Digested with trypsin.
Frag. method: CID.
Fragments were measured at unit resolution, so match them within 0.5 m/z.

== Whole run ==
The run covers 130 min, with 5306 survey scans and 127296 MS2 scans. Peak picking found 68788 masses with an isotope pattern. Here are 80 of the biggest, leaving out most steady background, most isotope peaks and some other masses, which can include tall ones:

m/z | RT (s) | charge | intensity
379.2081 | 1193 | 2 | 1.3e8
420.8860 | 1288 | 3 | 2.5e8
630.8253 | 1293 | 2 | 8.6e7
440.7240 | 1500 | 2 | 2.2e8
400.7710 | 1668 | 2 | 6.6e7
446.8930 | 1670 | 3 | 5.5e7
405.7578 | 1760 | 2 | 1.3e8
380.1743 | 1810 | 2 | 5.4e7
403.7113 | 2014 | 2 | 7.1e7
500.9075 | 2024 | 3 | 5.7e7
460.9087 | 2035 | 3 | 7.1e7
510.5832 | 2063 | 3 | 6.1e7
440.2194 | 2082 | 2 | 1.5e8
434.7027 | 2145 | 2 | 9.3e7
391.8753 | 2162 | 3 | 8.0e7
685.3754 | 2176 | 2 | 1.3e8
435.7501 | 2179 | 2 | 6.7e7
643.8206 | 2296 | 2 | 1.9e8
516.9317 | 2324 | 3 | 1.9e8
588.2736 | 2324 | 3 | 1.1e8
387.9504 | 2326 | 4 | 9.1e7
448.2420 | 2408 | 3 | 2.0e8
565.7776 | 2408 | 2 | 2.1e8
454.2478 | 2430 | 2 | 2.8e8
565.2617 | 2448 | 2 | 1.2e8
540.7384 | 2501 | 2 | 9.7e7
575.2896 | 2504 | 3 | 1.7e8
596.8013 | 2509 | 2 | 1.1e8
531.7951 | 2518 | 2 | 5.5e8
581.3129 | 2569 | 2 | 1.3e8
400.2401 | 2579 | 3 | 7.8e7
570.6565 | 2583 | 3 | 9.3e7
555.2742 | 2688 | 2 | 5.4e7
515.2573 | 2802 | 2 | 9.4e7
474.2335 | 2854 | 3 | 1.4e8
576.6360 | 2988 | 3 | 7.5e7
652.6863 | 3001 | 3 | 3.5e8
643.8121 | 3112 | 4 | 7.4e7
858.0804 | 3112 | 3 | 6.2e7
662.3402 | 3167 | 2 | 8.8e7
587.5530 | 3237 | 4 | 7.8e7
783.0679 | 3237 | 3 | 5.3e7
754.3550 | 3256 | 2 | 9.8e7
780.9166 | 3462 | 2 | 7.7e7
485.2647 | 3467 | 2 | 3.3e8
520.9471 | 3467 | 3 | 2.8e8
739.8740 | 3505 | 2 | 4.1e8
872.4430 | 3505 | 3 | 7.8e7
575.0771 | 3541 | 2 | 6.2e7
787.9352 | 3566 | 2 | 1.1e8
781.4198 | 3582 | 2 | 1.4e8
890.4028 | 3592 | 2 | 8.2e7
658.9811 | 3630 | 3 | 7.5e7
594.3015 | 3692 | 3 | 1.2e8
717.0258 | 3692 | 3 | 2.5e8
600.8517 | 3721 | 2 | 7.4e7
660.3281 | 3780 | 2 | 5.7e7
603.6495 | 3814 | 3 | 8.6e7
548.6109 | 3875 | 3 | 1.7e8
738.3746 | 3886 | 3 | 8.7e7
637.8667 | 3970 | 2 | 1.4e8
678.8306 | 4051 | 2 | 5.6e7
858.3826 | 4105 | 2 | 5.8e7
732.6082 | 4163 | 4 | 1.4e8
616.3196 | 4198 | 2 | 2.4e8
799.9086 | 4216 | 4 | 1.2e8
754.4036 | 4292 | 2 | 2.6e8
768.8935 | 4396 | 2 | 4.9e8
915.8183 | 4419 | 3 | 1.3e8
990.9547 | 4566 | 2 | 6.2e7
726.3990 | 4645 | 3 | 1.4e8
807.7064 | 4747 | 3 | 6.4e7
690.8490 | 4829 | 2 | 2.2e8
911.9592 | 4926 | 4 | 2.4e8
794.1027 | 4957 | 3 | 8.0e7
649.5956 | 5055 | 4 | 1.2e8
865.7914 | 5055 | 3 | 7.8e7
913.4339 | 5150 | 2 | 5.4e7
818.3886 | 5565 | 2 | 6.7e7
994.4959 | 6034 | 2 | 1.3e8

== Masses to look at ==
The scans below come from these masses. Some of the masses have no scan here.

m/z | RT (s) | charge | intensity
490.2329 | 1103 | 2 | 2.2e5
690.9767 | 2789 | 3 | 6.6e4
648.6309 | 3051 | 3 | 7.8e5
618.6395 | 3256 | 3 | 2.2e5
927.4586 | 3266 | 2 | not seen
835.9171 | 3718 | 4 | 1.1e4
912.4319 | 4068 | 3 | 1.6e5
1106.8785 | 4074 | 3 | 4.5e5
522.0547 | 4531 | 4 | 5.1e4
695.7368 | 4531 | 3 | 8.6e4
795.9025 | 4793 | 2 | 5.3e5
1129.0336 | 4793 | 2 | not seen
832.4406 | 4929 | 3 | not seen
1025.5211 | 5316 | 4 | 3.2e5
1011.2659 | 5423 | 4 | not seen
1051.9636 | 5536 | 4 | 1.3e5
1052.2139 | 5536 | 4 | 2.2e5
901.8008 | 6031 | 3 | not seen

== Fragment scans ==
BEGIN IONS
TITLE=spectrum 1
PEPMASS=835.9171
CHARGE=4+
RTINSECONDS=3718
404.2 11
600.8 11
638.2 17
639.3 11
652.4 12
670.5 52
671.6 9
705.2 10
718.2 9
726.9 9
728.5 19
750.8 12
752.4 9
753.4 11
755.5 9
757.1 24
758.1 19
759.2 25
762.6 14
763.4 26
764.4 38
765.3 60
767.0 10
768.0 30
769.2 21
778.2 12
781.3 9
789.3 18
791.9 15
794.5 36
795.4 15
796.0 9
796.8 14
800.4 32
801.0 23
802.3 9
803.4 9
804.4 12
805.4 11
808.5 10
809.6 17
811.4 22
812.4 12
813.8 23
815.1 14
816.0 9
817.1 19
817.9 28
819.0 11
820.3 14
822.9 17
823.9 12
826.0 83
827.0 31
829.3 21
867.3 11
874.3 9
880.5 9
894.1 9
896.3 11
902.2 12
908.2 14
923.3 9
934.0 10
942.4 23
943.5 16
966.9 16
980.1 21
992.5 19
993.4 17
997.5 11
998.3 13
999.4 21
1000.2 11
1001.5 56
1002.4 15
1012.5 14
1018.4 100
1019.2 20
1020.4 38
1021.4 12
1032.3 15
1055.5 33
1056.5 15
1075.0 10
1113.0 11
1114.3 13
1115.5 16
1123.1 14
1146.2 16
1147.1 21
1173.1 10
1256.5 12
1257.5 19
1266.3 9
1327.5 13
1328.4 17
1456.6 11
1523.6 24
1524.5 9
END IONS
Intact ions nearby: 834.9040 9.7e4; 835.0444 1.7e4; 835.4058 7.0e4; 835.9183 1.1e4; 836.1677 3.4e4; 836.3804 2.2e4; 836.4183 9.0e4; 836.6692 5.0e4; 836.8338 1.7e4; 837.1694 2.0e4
Peak assignments:
mz,ion
829.3,y8
942.4,y9
1055.5,y10
670.5,y12++
1123.1,y20++
1018.4,y29+++
759.2,b8
896.3,b9
705.2,b14++
1001.5,b19++
1075.0,b20++
800.4,b22+++
1256.5,b23++
943.5,y9 13C
1056.5,y10 13C
Ranking:
1. C(+57.02)QGGNNAGHTVVVDGKEYDFHLLPSGIINTK [99%]

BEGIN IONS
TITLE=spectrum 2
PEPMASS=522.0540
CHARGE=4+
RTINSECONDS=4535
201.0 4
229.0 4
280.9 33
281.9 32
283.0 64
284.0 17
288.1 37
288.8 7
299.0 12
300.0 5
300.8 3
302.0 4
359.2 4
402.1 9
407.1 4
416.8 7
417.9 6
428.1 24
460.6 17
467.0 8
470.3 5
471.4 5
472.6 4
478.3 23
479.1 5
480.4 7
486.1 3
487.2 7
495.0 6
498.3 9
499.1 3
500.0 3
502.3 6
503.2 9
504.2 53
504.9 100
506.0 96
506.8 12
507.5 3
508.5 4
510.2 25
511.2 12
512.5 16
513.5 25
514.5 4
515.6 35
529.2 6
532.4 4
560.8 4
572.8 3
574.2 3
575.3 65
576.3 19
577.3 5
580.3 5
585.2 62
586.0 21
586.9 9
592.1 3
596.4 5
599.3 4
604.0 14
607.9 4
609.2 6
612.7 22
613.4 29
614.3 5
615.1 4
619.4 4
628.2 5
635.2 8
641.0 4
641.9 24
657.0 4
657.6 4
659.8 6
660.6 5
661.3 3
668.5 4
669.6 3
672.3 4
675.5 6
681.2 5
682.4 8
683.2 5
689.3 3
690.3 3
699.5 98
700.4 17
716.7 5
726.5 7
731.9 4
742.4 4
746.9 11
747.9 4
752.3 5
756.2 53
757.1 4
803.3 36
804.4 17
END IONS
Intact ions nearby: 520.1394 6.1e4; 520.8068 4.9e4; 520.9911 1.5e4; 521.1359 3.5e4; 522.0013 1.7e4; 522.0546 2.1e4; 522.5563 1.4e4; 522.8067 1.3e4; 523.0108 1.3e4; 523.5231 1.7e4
Peak assignments:
mz,ion
478.3,y4
575.3,y5
288.1,y5++
803.3,y7
402.1,y7++
515.6,y9++
470.3,b4
585.2,b10++
641.9,b11++
699.5,b12++
756.2,b13++
746.9,b13-H2O++
479.1,y4 13C
576.3,y5 13C
Ranking:
1. RELALTEKDIIDLPALFK [98%]

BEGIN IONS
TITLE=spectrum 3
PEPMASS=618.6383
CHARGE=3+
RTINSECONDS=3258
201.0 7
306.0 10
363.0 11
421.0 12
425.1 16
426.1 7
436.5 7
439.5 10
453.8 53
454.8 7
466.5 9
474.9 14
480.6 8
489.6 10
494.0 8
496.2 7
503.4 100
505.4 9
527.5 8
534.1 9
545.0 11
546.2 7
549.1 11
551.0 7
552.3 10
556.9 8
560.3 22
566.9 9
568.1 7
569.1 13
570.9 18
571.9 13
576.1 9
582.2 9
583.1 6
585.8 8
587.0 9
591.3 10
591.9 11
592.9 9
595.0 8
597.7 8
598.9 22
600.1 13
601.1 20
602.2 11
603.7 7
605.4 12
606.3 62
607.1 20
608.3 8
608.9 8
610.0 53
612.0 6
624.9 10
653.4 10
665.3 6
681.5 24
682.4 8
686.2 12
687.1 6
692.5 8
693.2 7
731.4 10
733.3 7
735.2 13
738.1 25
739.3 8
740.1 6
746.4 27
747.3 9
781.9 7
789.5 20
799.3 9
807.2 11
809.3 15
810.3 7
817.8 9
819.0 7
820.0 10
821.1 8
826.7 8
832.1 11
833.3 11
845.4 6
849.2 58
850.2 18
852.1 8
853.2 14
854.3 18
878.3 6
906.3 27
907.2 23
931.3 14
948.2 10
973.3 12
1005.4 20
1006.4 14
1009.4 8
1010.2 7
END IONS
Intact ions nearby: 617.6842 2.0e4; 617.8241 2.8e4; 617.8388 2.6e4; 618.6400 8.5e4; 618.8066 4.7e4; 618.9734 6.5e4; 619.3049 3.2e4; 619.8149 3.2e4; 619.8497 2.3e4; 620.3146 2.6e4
Peak assignments:
mz,ion
363.0,y3
549.1,y5
606.3,y6
735.2,y7
425.1,y8++
948.2,y9
474.9,y9++
807.2,b6
906.3,b7
453.8,b7++
1005.4,b8
503.4,b8++
560.3,b9++
624.9,b10++
653.4,b11++
746.4,b13++
854.3,b15++
849.2,y8 or y15++
607.1,y6 13C
1006.4,b8 13C
Ranking:
1. RQFIFDVVNEGGESEK [99%]

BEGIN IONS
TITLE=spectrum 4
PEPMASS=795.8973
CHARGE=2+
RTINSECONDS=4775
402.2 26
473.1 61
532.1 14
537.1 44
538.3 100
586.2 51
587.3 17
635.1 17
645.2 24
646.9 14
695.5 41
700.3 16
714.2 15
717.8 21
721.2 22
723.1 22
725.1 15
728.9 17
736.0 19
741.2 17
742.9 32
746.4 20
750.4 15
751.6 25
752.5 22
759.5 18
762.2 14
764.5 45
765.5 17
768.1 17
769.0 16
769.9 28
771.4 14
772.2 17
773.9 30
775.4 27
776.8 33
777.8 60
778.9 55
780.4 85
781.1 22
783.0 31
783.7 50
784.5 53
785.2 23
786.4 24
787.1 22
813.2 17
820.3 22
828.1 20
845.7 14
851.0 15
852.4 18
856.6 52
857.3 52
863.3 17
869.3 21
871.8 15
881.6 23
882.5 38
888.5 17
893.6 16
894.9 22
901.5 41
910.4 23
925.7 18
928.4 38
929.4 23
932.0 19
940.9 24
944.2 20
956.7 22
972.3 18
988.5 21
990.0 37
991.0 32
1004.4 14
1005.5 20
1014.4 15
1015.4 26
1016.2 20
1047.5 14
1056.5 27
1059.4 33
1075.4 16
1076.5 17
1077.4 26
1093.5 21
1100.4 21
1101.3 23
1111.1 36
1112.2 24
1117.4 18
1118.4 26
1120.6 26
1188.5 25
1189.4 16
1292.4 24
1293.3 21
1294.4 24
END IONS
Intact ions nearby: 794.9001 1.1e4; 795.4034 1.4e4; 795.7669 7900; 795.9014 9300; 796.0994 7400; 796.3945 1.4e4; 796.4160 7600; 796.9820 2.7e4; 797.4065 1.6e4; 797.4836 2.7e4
Peak assignments:
mz,ion
402.2,y3
473.1,y4
586.2,y5
813.2,y7
928.4,y8
1059.4,y9
1188.5,y10
532.1,b5
1005.5,b9
1118.4,b10
645.2,b6-H2O
1100.4,b10-H2O
635.1,a6
587.3,y5 13C
929.4,y8 13C
Ranking:
1. SLN(+0.98)SEMDNILANLR [35%]

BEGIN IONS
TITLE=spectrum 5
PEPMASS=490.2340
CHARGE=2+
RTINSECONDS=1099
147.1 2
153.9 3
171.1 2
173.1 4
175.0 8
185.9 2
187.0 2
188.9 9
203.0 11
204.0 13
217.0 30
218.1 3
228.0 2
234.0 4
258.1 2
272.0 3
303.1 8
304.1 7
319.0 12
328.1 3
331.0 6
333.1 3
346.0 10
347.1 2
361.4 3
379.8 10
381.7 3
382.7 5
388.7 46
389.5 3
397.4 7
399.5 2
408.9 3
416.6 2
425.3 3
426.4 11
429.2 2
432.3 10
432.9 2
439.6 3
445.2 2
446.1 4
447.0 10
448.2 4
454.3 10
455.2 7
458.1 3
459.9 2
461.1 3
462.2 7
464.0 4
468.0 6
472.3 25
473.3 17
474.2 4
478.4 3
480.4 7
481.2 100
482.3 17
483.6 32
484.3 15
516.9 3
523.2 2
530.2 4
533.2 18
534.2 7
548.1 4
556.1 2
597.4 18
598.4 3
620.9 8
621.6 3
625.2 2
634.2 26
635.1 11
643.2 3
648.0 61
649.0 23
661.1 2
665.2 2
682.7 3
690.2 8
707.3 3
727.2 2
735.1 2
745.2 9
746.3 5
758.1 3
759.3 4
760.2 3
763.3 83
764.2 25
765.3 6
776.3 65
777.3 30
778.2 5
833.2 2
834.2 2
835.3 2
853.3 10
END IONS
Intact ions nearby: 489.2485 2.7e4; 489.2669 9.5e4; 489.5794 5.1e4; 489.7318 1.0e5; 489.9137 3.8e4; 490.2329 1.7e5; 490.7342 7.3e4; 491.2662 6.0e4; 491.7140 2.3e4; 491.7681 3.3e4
Peak assignments:
mz,ion
147.1,y1
204.0,y2
319.0,y3
432.3,y4
533.2,y5
634.2,y6
763.3,y7
217.0,b2
346.0,b3
548.1,b5
776.3,b7
833.2,b8
187.0,y2-NH3
745.2,y7-H2O
328.1,b3-H2O
530.2,b5-H2O
643.2,b6-H2O
188.9,a2
447.0,b4 or y8++
481.2,precursor-H2O++
534.2,y5 13C
635.1,y6 13C
764.2,y7 13C
777.3,b7 13C
Ranking:
1. SEETTIDGK [99%]

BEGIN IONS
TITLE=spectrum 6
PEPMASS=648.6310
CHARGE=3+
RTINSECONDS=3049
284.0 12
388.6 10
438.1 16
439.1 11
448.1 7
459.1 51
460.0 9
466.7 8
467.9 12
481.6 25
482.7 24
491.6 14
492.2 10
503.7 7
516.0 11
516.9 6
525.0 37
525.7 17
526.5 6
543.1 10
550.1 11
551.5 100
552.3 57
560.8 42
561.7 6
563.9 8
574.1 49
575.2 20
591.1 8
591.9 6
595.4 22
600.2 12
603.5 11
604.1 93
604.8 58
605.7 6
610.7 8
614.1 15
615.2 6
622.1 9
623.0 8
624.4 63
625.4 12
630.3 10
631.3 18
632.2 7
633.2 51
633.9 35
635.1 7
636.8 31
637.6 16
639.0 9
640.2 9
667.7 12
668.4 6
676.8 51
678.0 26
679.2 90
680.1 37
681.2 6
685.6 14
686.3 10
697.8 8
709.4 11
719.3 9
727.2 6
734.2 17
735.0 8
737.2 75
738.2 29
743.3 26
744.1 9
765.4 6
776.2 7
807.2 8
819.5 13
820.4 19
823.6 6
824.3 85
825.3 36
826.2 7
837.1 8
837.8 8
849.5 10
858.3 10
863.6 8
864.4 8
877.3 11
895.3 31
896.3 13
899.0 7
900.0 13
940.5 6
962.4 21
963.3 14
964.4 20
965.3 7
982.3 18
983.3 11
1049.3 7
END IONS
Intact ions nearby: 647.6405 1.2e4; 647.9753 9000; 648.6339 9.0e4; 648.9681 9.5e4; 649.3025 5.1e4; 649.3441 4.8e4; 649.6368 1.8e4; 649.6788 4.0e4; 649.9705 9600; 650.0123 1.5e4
Peak assignments:
mz,ion
459.1,y5
574.1,y6
737.2,y7
824.3,y8
895.3,y9
448.1,y9++
982.3,y10
491.6,y10++
633.2,y12++
697.8,y13++
550.1,b5
679.2,b6
776.2,b7
388.6,b7++
962.4,b8
481.6,b8++
1049.3,b9
525.0,b9++
560.8,b10++
604.1,b11++
685.6,b12++
743.3,b13++
820.4,b15++
676.8,b12-H2O++
460.0,y5 13C
575.2,y6 13C
680.1,b6 13C
738.2,y7 13C
825.3,y8 13C
896.3,y9 13C
963.3,b8 13C
983.3,y10 13C
Ranking:
1. HDPSLQ(+0.98)PWSASYDPGSAK [80%]

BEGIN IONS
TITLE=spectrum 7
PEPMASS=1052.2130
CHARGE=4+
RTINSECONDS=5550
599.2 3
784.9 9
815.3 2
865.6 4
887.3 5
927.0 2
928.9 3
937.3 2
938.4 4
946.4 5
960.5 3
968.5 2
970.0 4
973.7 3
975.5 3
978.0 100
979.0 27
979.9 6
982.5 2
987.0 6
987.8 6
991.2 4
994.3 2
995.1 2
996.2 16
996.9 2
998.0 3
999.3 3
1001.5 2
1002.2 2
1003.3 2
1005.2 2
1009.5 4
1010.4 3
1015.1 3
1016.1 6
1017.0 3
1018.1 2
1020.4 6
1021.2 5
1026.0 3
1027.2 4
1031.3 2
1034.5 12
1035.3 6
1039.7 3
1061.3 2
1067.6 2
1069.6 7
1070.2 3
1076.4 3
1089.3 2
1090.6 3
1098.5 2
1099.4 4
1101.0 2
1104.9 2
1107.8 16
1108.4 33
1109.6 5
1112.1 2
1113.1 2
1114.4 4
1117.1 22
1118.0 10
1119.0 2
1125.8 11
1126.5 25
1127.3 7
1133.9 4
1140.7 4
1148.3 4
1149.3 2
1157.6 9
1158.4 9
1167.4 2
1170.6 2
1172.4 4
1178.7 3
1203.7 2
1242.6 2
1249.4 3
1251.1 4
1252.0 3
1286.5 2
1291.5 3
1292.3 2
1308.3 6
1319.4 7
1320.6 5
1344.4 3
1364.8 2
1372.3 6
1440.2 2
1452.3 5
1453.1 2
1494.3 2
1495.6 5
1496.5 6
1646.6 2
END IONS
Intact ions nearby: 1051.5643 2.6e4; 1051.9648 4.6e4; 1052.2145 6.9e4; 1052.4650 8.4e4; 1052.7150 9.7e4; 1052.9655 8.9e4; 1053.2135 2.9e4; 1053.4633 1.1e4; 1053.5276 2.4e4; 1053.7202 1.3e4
Peak assignments:
mz,ion
784.9,y12++
978.0,y15++
1034.5,y16++
1108.4,y17++
1157.6,y18++
815.3,b7
996.2,b18++
1125.8,b20++
1117.1,b20-H2O++
Ranking:
1. HC(+57.02)GYLALVTSLSC(+57.02)GADWVFIPEC(+57.02)PPDDDWEEHLC(+57.02)R at M+1 [40%]

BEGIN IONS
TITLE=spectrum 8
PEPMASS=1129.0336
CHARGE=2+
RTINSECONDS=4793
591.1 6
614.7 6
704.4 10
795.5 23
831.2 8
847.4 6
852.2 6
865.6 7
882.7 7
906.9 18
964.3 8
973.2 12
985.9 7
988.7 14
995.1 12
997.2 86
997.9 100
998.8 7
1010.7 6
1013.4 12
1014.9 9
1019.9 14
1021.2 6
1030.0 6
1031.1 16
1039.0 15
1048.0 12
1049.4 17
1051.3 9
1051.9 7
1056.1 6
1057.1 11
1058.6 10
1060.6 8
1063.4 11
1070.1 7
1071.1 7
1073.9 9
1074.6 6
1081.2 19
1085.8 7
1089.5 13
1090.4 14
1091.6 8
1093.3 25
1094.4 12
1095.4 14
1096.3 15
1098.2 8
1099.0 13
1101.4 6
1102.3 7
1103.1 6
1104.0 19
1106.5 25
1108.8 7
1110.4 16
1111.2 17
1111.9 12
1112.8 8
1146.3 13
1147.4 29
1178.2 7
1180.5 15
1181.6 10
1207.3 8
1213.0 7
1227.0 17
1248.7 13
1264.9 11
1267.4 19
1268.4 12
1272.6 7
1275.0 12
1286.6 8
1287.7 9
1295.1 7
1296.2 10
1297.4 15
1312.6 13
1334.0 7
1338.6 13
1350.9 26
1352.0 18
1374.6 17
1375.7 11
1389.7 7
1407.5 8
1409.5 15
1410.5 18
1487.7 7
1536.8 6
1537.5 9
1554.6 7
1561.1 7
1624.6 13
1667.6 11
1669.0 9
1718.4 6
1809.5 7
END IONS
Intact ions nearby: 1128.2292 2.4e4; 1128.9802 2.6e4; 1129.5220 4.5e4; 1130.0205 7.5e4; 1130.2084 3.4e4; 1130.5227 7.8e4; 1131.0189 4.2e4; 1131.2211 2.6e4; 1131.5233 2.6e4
Peak assignments:
mz,ion
831.2,y7
1374.6,y13
1487.7,y14
1071.1,y22++
997.9,y21-H2O++
1375.7,y13 13C
Ranking:
1. DKVPSAGGGIGDGGQEPTTGNWR at M+1 [30%]

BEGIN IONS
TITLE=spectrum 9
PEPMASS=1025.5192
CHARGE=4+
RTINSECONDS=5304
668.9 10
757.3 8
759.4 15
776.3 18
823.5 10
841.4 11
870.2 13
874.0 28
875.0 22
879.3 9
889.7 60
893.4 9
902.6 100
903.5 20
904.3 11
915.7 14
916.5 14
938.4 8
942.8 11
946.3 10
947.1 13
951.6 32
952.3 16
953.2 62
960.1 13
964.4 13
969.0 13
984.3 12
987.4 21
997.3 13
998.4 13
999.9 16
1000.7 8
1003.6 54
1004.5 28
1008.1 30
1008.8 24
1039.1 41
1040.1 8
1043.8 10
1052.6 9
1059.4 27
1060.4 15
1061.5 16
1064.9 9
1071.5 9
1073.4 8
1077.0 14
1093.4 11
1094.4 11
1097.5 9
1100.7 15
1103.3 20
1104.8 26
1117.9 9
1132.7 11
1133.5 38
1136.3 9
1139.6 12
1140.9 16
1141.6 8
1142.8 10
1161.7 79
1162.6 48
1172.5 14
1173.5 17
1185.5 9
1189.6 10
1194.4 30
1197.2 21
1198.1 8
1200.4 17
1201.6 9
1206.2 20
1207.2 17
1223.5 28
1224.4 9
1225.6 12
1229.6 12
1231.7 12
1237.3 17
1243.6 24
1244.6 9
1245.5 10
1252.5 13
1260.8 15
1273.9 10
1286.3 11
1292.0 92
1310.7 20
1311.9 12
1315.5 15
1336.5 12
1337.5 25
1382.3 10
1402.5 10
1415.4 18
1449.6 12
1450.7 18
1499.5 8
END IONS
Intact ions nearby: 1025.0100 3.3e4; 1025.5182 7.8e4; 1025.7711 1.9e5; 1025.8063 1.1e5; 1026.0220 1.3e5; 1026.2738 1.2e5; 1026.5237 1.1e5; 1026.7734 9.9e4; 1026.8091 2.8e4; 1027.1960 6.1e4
Peak assignments:
mz,ion
902.6,y16++
953.2,y17++
1003.6,y18++
1039.1,y19++
1104.8,y20++
1133.5,y21++
1161.7,y22++
1197.2,y23++
1382.3,y26++
1223.5,b10
1336.5,b11
889.7,b15++
1292.0,b24++ or y35+++
1224.4,b10 13C
Ranking:
1. LLYEC(+57.02)NPVAYIIEQAGGMATTGTQPVLDVKPESIHQR [99%]

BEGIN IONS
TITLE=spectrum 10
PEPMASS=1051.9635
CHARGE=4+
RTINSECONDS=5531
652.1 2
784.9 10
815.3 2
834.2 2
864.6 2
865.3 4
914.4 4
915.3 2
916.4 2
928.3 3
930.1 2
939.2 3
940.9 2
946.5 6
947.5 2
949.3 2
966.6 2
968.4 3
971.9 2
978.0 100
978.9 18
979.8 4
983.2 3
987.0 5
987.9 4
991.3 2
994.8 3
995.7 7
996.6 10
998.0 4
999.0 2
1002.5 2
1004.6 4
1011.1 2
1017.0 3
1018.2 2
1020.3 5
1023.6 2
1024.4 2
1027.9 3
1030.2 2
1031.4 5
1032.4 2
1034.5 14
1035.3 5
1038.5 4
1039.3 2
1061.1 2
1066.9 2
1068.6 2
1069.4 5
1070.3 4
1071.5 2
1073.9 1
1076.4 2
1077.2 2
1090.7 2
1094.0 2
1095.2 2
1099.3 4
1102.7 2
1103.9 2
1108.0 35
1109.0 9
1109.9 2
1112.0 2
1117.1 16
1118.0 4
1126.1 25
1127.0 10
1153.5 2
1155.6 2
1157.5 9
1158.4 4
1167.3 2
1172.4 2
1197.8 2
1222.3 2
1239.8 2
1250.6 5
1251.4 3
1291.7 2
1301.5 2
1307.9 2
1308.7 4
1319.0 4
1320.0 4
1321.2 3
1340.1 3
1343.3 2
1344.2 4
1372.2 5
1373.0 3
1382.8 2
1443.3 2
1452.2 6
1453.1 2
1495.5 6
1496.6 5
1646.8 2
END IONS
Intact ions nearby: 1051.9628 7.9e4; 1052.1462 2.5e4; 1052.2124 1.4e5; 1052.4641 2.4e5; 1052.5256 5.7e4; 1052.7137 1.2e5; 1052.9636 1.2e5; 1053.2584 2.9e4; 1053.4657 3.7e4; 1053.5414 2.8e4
Peak assignments:
mz,ion
784.9,y12++
978.0,y15++
1034.5,y16++
1108.0,y17++
1157.5,y18++
1250.6,y19++
1372.2,y22++
1452.2,y23++
914.4,b8
946.5,b17++
1126.1,b20++
1117.1,b20-H2O++
915.3,b8 13C
Ranking:
1. HC(+57.02)GYLALVTSLSC(+57.02)GADWVFIPEC(+57.02)PPDDDWEEHLC(+57.02)R [90%]

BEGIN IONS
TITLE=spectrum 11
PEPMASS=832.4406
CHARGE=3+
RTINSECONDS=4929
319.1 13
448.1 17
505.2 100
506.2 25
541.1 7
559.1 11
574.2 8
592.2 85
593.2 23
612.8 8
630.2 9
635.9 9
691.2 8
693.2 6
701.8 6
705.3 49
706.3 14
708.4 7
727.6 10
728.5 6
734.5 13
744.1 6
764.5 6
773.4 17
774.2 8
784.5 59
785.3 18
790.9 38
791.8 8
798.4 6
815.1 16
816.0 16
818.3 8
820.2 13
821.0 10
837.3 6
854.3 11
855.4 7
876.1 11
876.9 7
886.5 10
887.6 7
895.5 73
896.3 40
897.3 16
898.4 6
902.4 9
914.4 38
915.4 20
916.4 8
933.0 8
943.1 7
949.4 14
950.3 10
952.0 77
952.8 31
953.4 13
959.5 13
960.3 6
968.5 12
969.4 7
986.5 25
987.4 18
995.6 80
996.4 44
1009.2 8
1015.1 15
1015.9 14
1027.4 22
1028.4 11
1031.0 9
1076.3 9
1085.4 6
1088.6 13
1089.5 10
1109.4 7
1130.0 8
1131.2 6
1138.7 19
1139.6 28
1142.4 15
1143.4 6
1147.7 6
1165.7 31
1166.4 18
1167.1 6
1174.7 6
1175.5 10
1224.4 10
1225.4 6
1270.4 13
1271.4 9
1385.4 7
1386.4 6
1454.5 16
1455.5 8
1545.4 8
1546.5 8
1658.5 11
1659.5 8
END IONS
Peak assignments: no assignments
Ranking: unidentified

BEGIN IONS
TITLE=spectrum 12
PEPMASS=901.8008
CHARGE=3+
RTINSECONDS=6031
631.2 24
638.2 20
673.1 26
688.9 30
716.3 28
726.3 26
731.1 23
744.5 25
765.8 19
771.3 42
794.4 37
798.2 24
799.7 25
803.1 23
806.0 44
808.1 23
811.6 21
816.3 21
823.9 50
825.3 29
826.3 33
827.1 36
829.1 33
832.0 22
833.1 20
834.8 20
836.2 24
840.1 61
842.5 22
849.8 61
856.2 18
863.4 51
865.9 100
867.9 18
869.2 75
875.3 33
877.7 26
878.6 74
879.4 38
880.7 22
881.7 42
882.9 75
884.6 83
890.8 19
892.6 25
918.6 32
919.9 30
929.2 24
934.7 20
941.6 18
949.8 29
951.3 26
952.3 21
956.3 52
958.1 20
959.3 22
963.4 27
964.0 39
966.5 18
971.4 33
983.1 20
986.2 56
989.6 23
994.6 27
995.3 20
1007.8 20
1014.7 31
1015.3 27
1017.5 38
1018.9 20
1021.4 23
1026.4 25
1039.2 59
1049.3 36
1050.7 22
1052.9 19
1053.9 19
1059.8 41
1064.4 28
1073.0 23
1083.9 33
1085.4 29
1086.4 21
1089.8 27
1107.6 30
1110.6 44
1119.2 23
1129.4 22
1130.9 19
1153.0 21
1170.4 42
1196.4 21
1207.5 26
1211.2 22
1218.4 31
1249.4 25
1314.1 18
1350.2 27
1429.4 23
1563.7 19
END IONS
Peak assignments:
mz,ion
989.6,y21++
1053.9,y22++
840.1,y26+++
1015.3,b22++
1129.4,b24++
Ranking:
1. QGPQGEKGEAGLPGPPGTVIGTMPLGEK at M+1 [40%]

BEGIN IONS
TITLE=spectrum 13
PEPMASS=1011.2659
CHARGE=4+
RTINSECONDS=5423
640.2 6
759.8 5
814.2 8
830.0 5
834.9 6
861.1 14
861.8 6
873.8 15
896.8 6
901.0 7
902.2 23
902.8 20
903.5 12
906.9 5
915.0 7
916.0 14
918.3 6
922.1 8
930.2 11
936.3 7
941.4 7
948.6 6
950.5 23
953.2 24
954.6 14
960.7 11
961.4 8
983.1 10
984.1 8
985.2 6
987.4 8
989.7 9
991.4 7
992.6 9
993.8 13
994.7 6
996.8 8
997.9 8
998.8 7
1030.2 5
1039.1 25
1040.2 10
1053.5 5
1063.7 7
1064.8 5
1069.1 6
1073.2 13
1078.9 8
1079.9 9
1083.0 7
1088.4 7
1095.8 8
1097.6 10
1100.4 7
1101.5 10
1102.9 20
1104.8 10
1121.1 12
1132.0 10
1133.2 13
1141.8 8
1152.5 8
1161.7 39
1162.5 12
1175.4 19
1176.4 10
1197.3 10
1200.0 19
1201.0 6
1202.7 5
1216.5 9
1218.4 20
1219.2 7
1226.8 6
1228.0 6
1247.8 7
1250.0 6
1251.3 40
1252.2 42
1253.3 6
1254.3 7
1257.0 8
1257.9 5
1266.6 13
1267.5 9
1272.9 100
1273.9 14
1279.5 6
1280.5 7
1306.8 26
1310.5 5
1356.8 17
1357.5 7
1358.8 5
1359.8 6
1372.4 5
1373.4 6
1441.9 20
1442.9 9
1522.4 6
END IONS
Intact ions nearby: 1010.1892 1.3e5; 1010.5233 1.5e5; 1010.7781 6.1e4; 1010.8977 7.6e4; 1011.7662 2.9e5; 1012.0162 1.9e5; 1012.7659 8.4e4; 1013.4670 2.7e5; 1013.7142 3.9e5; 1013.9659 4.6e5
Against scan 9, this peptide measures about 57.01 Da lighter. Recurring here: that scan's y17++, y19++, y20++, y21++, y22++ and y23++. Moved by the same mass: scan 9's b11 to 1279.5.
Peak assignments:
mz,ion
953.2,y17++
1039.1,y19++
1104.8,y20++
1133.2,y21++
1161.7,y22++
1197.3,y23++
1272.9,y35+++
1279.5,b11
1252.2,y24-H2O++
Ranking:
1. LLYECNPVAYIIEQAGGMATTGTQPVLDVKPESIHQR [90%]

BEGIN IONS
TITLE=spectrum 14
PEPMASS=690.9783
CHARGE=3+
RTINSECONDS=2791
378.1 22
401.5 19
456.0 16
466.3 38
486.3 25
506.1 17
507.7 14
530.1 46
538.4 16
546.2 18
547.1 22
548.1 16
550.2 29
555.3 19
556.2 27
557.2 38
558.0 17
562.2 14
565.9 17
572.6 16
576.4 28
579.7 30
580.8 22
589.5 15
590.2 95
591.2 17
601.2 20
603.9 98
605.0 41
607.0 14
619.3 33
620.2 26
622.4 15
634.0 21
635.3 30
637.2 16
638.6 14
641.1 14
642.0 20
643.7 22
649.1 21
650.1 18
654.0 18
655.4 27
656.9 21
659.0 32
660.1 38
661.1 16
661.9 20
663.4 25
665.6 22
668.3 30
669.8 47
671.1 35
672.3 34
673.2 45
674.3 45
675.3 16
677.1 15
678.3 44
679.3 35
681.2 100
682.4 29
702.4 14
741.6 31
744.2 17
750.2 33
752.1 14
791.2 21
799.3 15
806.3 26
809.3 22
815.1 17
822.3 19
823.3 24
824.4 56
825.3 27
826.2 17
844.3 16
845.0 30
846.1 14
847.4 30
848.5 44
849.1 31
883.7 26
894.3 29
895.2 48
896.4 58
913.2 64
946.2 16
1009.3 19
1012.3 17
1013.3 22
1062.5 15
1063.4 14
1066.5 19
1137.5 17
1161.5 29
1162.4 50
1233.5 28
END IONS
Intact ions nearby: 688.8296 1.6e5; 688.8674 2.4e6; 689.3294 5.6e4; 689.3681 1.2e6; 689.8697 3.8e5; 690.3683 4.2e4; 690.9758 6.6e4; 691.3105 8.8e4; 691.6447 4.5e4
Peak assignments:
mz,ion
378.1,y3
590.2,y5
750.2,y6
913.2,y7
1012.3,y8
635.3,y10++
557.2,y13+++
550.2,b4
466.3,b7++
530.1,b8++
579.7,b9++
741.6,b11++
847.4,b13++
591.2,y5 13C
Ranking:
1. RFVFHN(+0.98)EQVYC(+57.02)PDC(+57.02)AK [90%]

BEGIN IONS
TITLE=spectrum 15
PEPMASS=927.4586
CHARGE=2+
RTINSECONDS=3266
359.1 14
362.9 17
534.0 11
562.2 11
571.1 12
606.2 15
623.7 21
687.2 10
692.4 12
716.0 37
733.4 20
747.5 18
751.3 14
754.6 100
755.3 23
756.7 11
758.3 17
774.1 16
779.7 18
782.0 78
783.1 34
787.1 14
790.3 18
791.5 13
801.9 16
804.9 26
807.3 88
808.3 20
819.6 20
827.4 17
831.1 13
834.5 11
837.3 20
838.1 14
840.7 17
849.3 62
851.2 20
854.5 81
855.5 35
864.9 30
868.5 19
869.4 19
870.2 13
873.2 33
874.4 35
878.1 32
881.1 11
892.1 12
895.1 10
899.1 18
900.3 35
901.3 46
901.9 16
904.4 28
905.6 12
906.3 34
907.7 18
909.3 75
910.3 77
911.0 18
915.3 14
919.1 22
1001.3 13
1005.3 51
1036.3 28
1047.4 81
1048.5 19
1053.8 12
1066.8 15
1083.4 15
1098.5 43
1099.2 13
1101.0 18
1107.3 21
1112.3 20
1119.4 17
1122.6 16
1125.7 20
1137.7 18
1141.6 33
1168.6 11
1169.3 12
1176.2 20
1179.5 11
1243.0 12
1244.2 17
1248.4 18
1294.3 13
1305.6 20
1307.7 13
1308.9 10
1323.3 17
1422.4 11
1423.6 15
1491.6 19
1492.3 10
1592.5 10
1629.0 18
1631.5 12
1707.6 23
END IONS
The same neutral mass as scan 3, in a different charge state and at about the same time. Recurring here: that scan's b6, b7, b8, b15++, y3 and y6.
Peak assignments:
mz,ion
362.9,y3
606.2,y6
849.3,y8
1047.4,y10
1422.4,y13
692.4,b5
807.3,b6
906.3,b7
1005.3,b8
1119.4,b9
1248.4,b10
1305.6,b11
1491.6,b13
1707.6,b15
854.5,b15++
790.3,b6-NH3
808.3,b6 13C
1048.5,y10 13C
Ranking:
1. RQFIFDVVNEGGESEK [99%]

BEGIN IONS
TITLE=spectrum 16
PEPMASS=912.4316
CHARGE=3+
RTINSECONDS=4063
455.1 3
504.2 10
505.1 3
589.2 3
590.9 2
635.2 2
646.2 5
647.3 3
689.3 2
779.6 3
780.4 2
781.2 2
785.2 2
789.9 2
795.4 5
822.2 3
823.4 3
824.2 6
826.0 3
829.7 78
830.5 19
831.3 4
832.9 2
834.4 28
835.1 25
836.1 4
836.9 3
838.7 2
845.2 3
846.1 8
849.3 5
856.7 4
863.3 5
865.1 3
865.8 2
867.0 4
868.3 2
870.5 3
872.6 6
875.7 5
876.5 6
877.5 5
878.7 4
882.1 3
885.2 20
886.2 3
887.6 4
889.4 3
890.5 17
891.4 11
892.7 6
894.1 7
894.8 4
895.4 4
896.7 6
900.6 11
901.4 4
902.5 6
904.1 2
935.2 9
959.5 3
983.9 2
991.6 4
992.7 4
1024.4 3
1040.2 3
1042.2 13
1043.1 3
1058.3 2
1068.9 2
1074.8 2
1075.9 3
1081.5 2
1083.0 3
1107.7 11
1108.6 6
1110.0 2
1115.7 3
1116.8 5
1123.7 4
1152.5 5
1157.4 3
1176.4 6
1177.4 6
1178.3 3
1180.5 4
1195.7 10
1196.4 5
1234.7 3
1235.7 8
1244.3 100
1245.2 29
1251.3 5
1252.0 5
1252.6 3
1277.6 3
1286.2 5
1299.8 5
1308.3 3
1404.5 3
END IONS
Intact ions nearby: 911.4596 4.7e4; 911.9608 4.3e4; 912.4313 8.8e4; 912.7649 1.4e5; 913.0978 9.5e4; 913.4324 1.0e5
Peak assignments:
mz,ion
504.2,y4
795.4,y7
935.2,y17++
1042.2,y19++
1195.7,y22++
1244.3,y23++
829.7,y23+++
1107.7,b21-H2O++
505.1,y4 13C
Ranking:
1. M(+15.99)TPSGYTLDQCIQTGVDNPGHPFIK [90%]
2. MTP(+15.99)SGYTLDQCIQTGVDNPGHPFIK [5%]
The doubt is over which residue is modified.

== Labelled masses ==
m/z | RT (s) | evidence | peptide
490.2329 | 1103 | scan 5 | SEETTIDGK
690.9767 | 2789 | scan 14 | RFVFHN(+0.98)EQVYC(+57.02)PDC(+57.02)AK
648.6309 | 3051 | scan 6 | HDPSLQ(+0.98)PWSASYDPGSAK (uncertain)
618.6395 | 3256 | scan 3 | RQFIFDVVNEGGESEK
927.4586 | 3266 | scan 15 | RQFIFDVVNEGGESEK
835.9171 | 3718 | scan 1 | C(+57.02)QGGNNAGHTVVVDGKEYDFHLLPSGIINTK
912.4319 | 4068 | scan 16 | M(+15.99)TPSGYTLDQCIQTGVDNPGHPFIK (site uncertain)
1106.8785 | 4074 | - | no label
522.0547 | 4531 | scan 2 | RELALTEKDIIDLPALFK
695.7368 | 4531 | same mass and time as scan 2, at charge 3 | RELALTEKDIIDLPALFK
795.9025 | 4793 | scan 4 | SLN(+0.98)SEMDNILANLR (only a guess)
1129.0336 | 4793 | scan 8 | DKVPSAGGGIGDGGQEPTTGNWR at M+1 (only a guess)
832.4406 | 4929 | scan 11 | no label
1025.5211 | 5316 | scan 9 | LLYEC(+57.02)NPVAYIIEQAGGMATTGTQPVLDVKPESIHQR
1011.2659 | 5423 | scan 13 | LLYECNPVAYIIEQAGGMATTGTQPVLDVKPESIHQR
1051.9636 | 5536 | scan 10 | HC(+57.02)GYLALVTSLSC(+57.02)GADWVFIPEC(+57.02)PPDDDWEEHLC(+57.02)R
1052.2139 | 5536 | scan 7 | HC(+57.02)GYLALVTSLSC(+57.02)GADWVFIPEC(+57.02)PPDDDWEEHLC(+57.02)R at M+1 (only a guess)
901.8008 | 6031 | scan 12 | QGPQGEKGEAGLPGPPGTVIGTMPLGEK at M+1 (only a guess)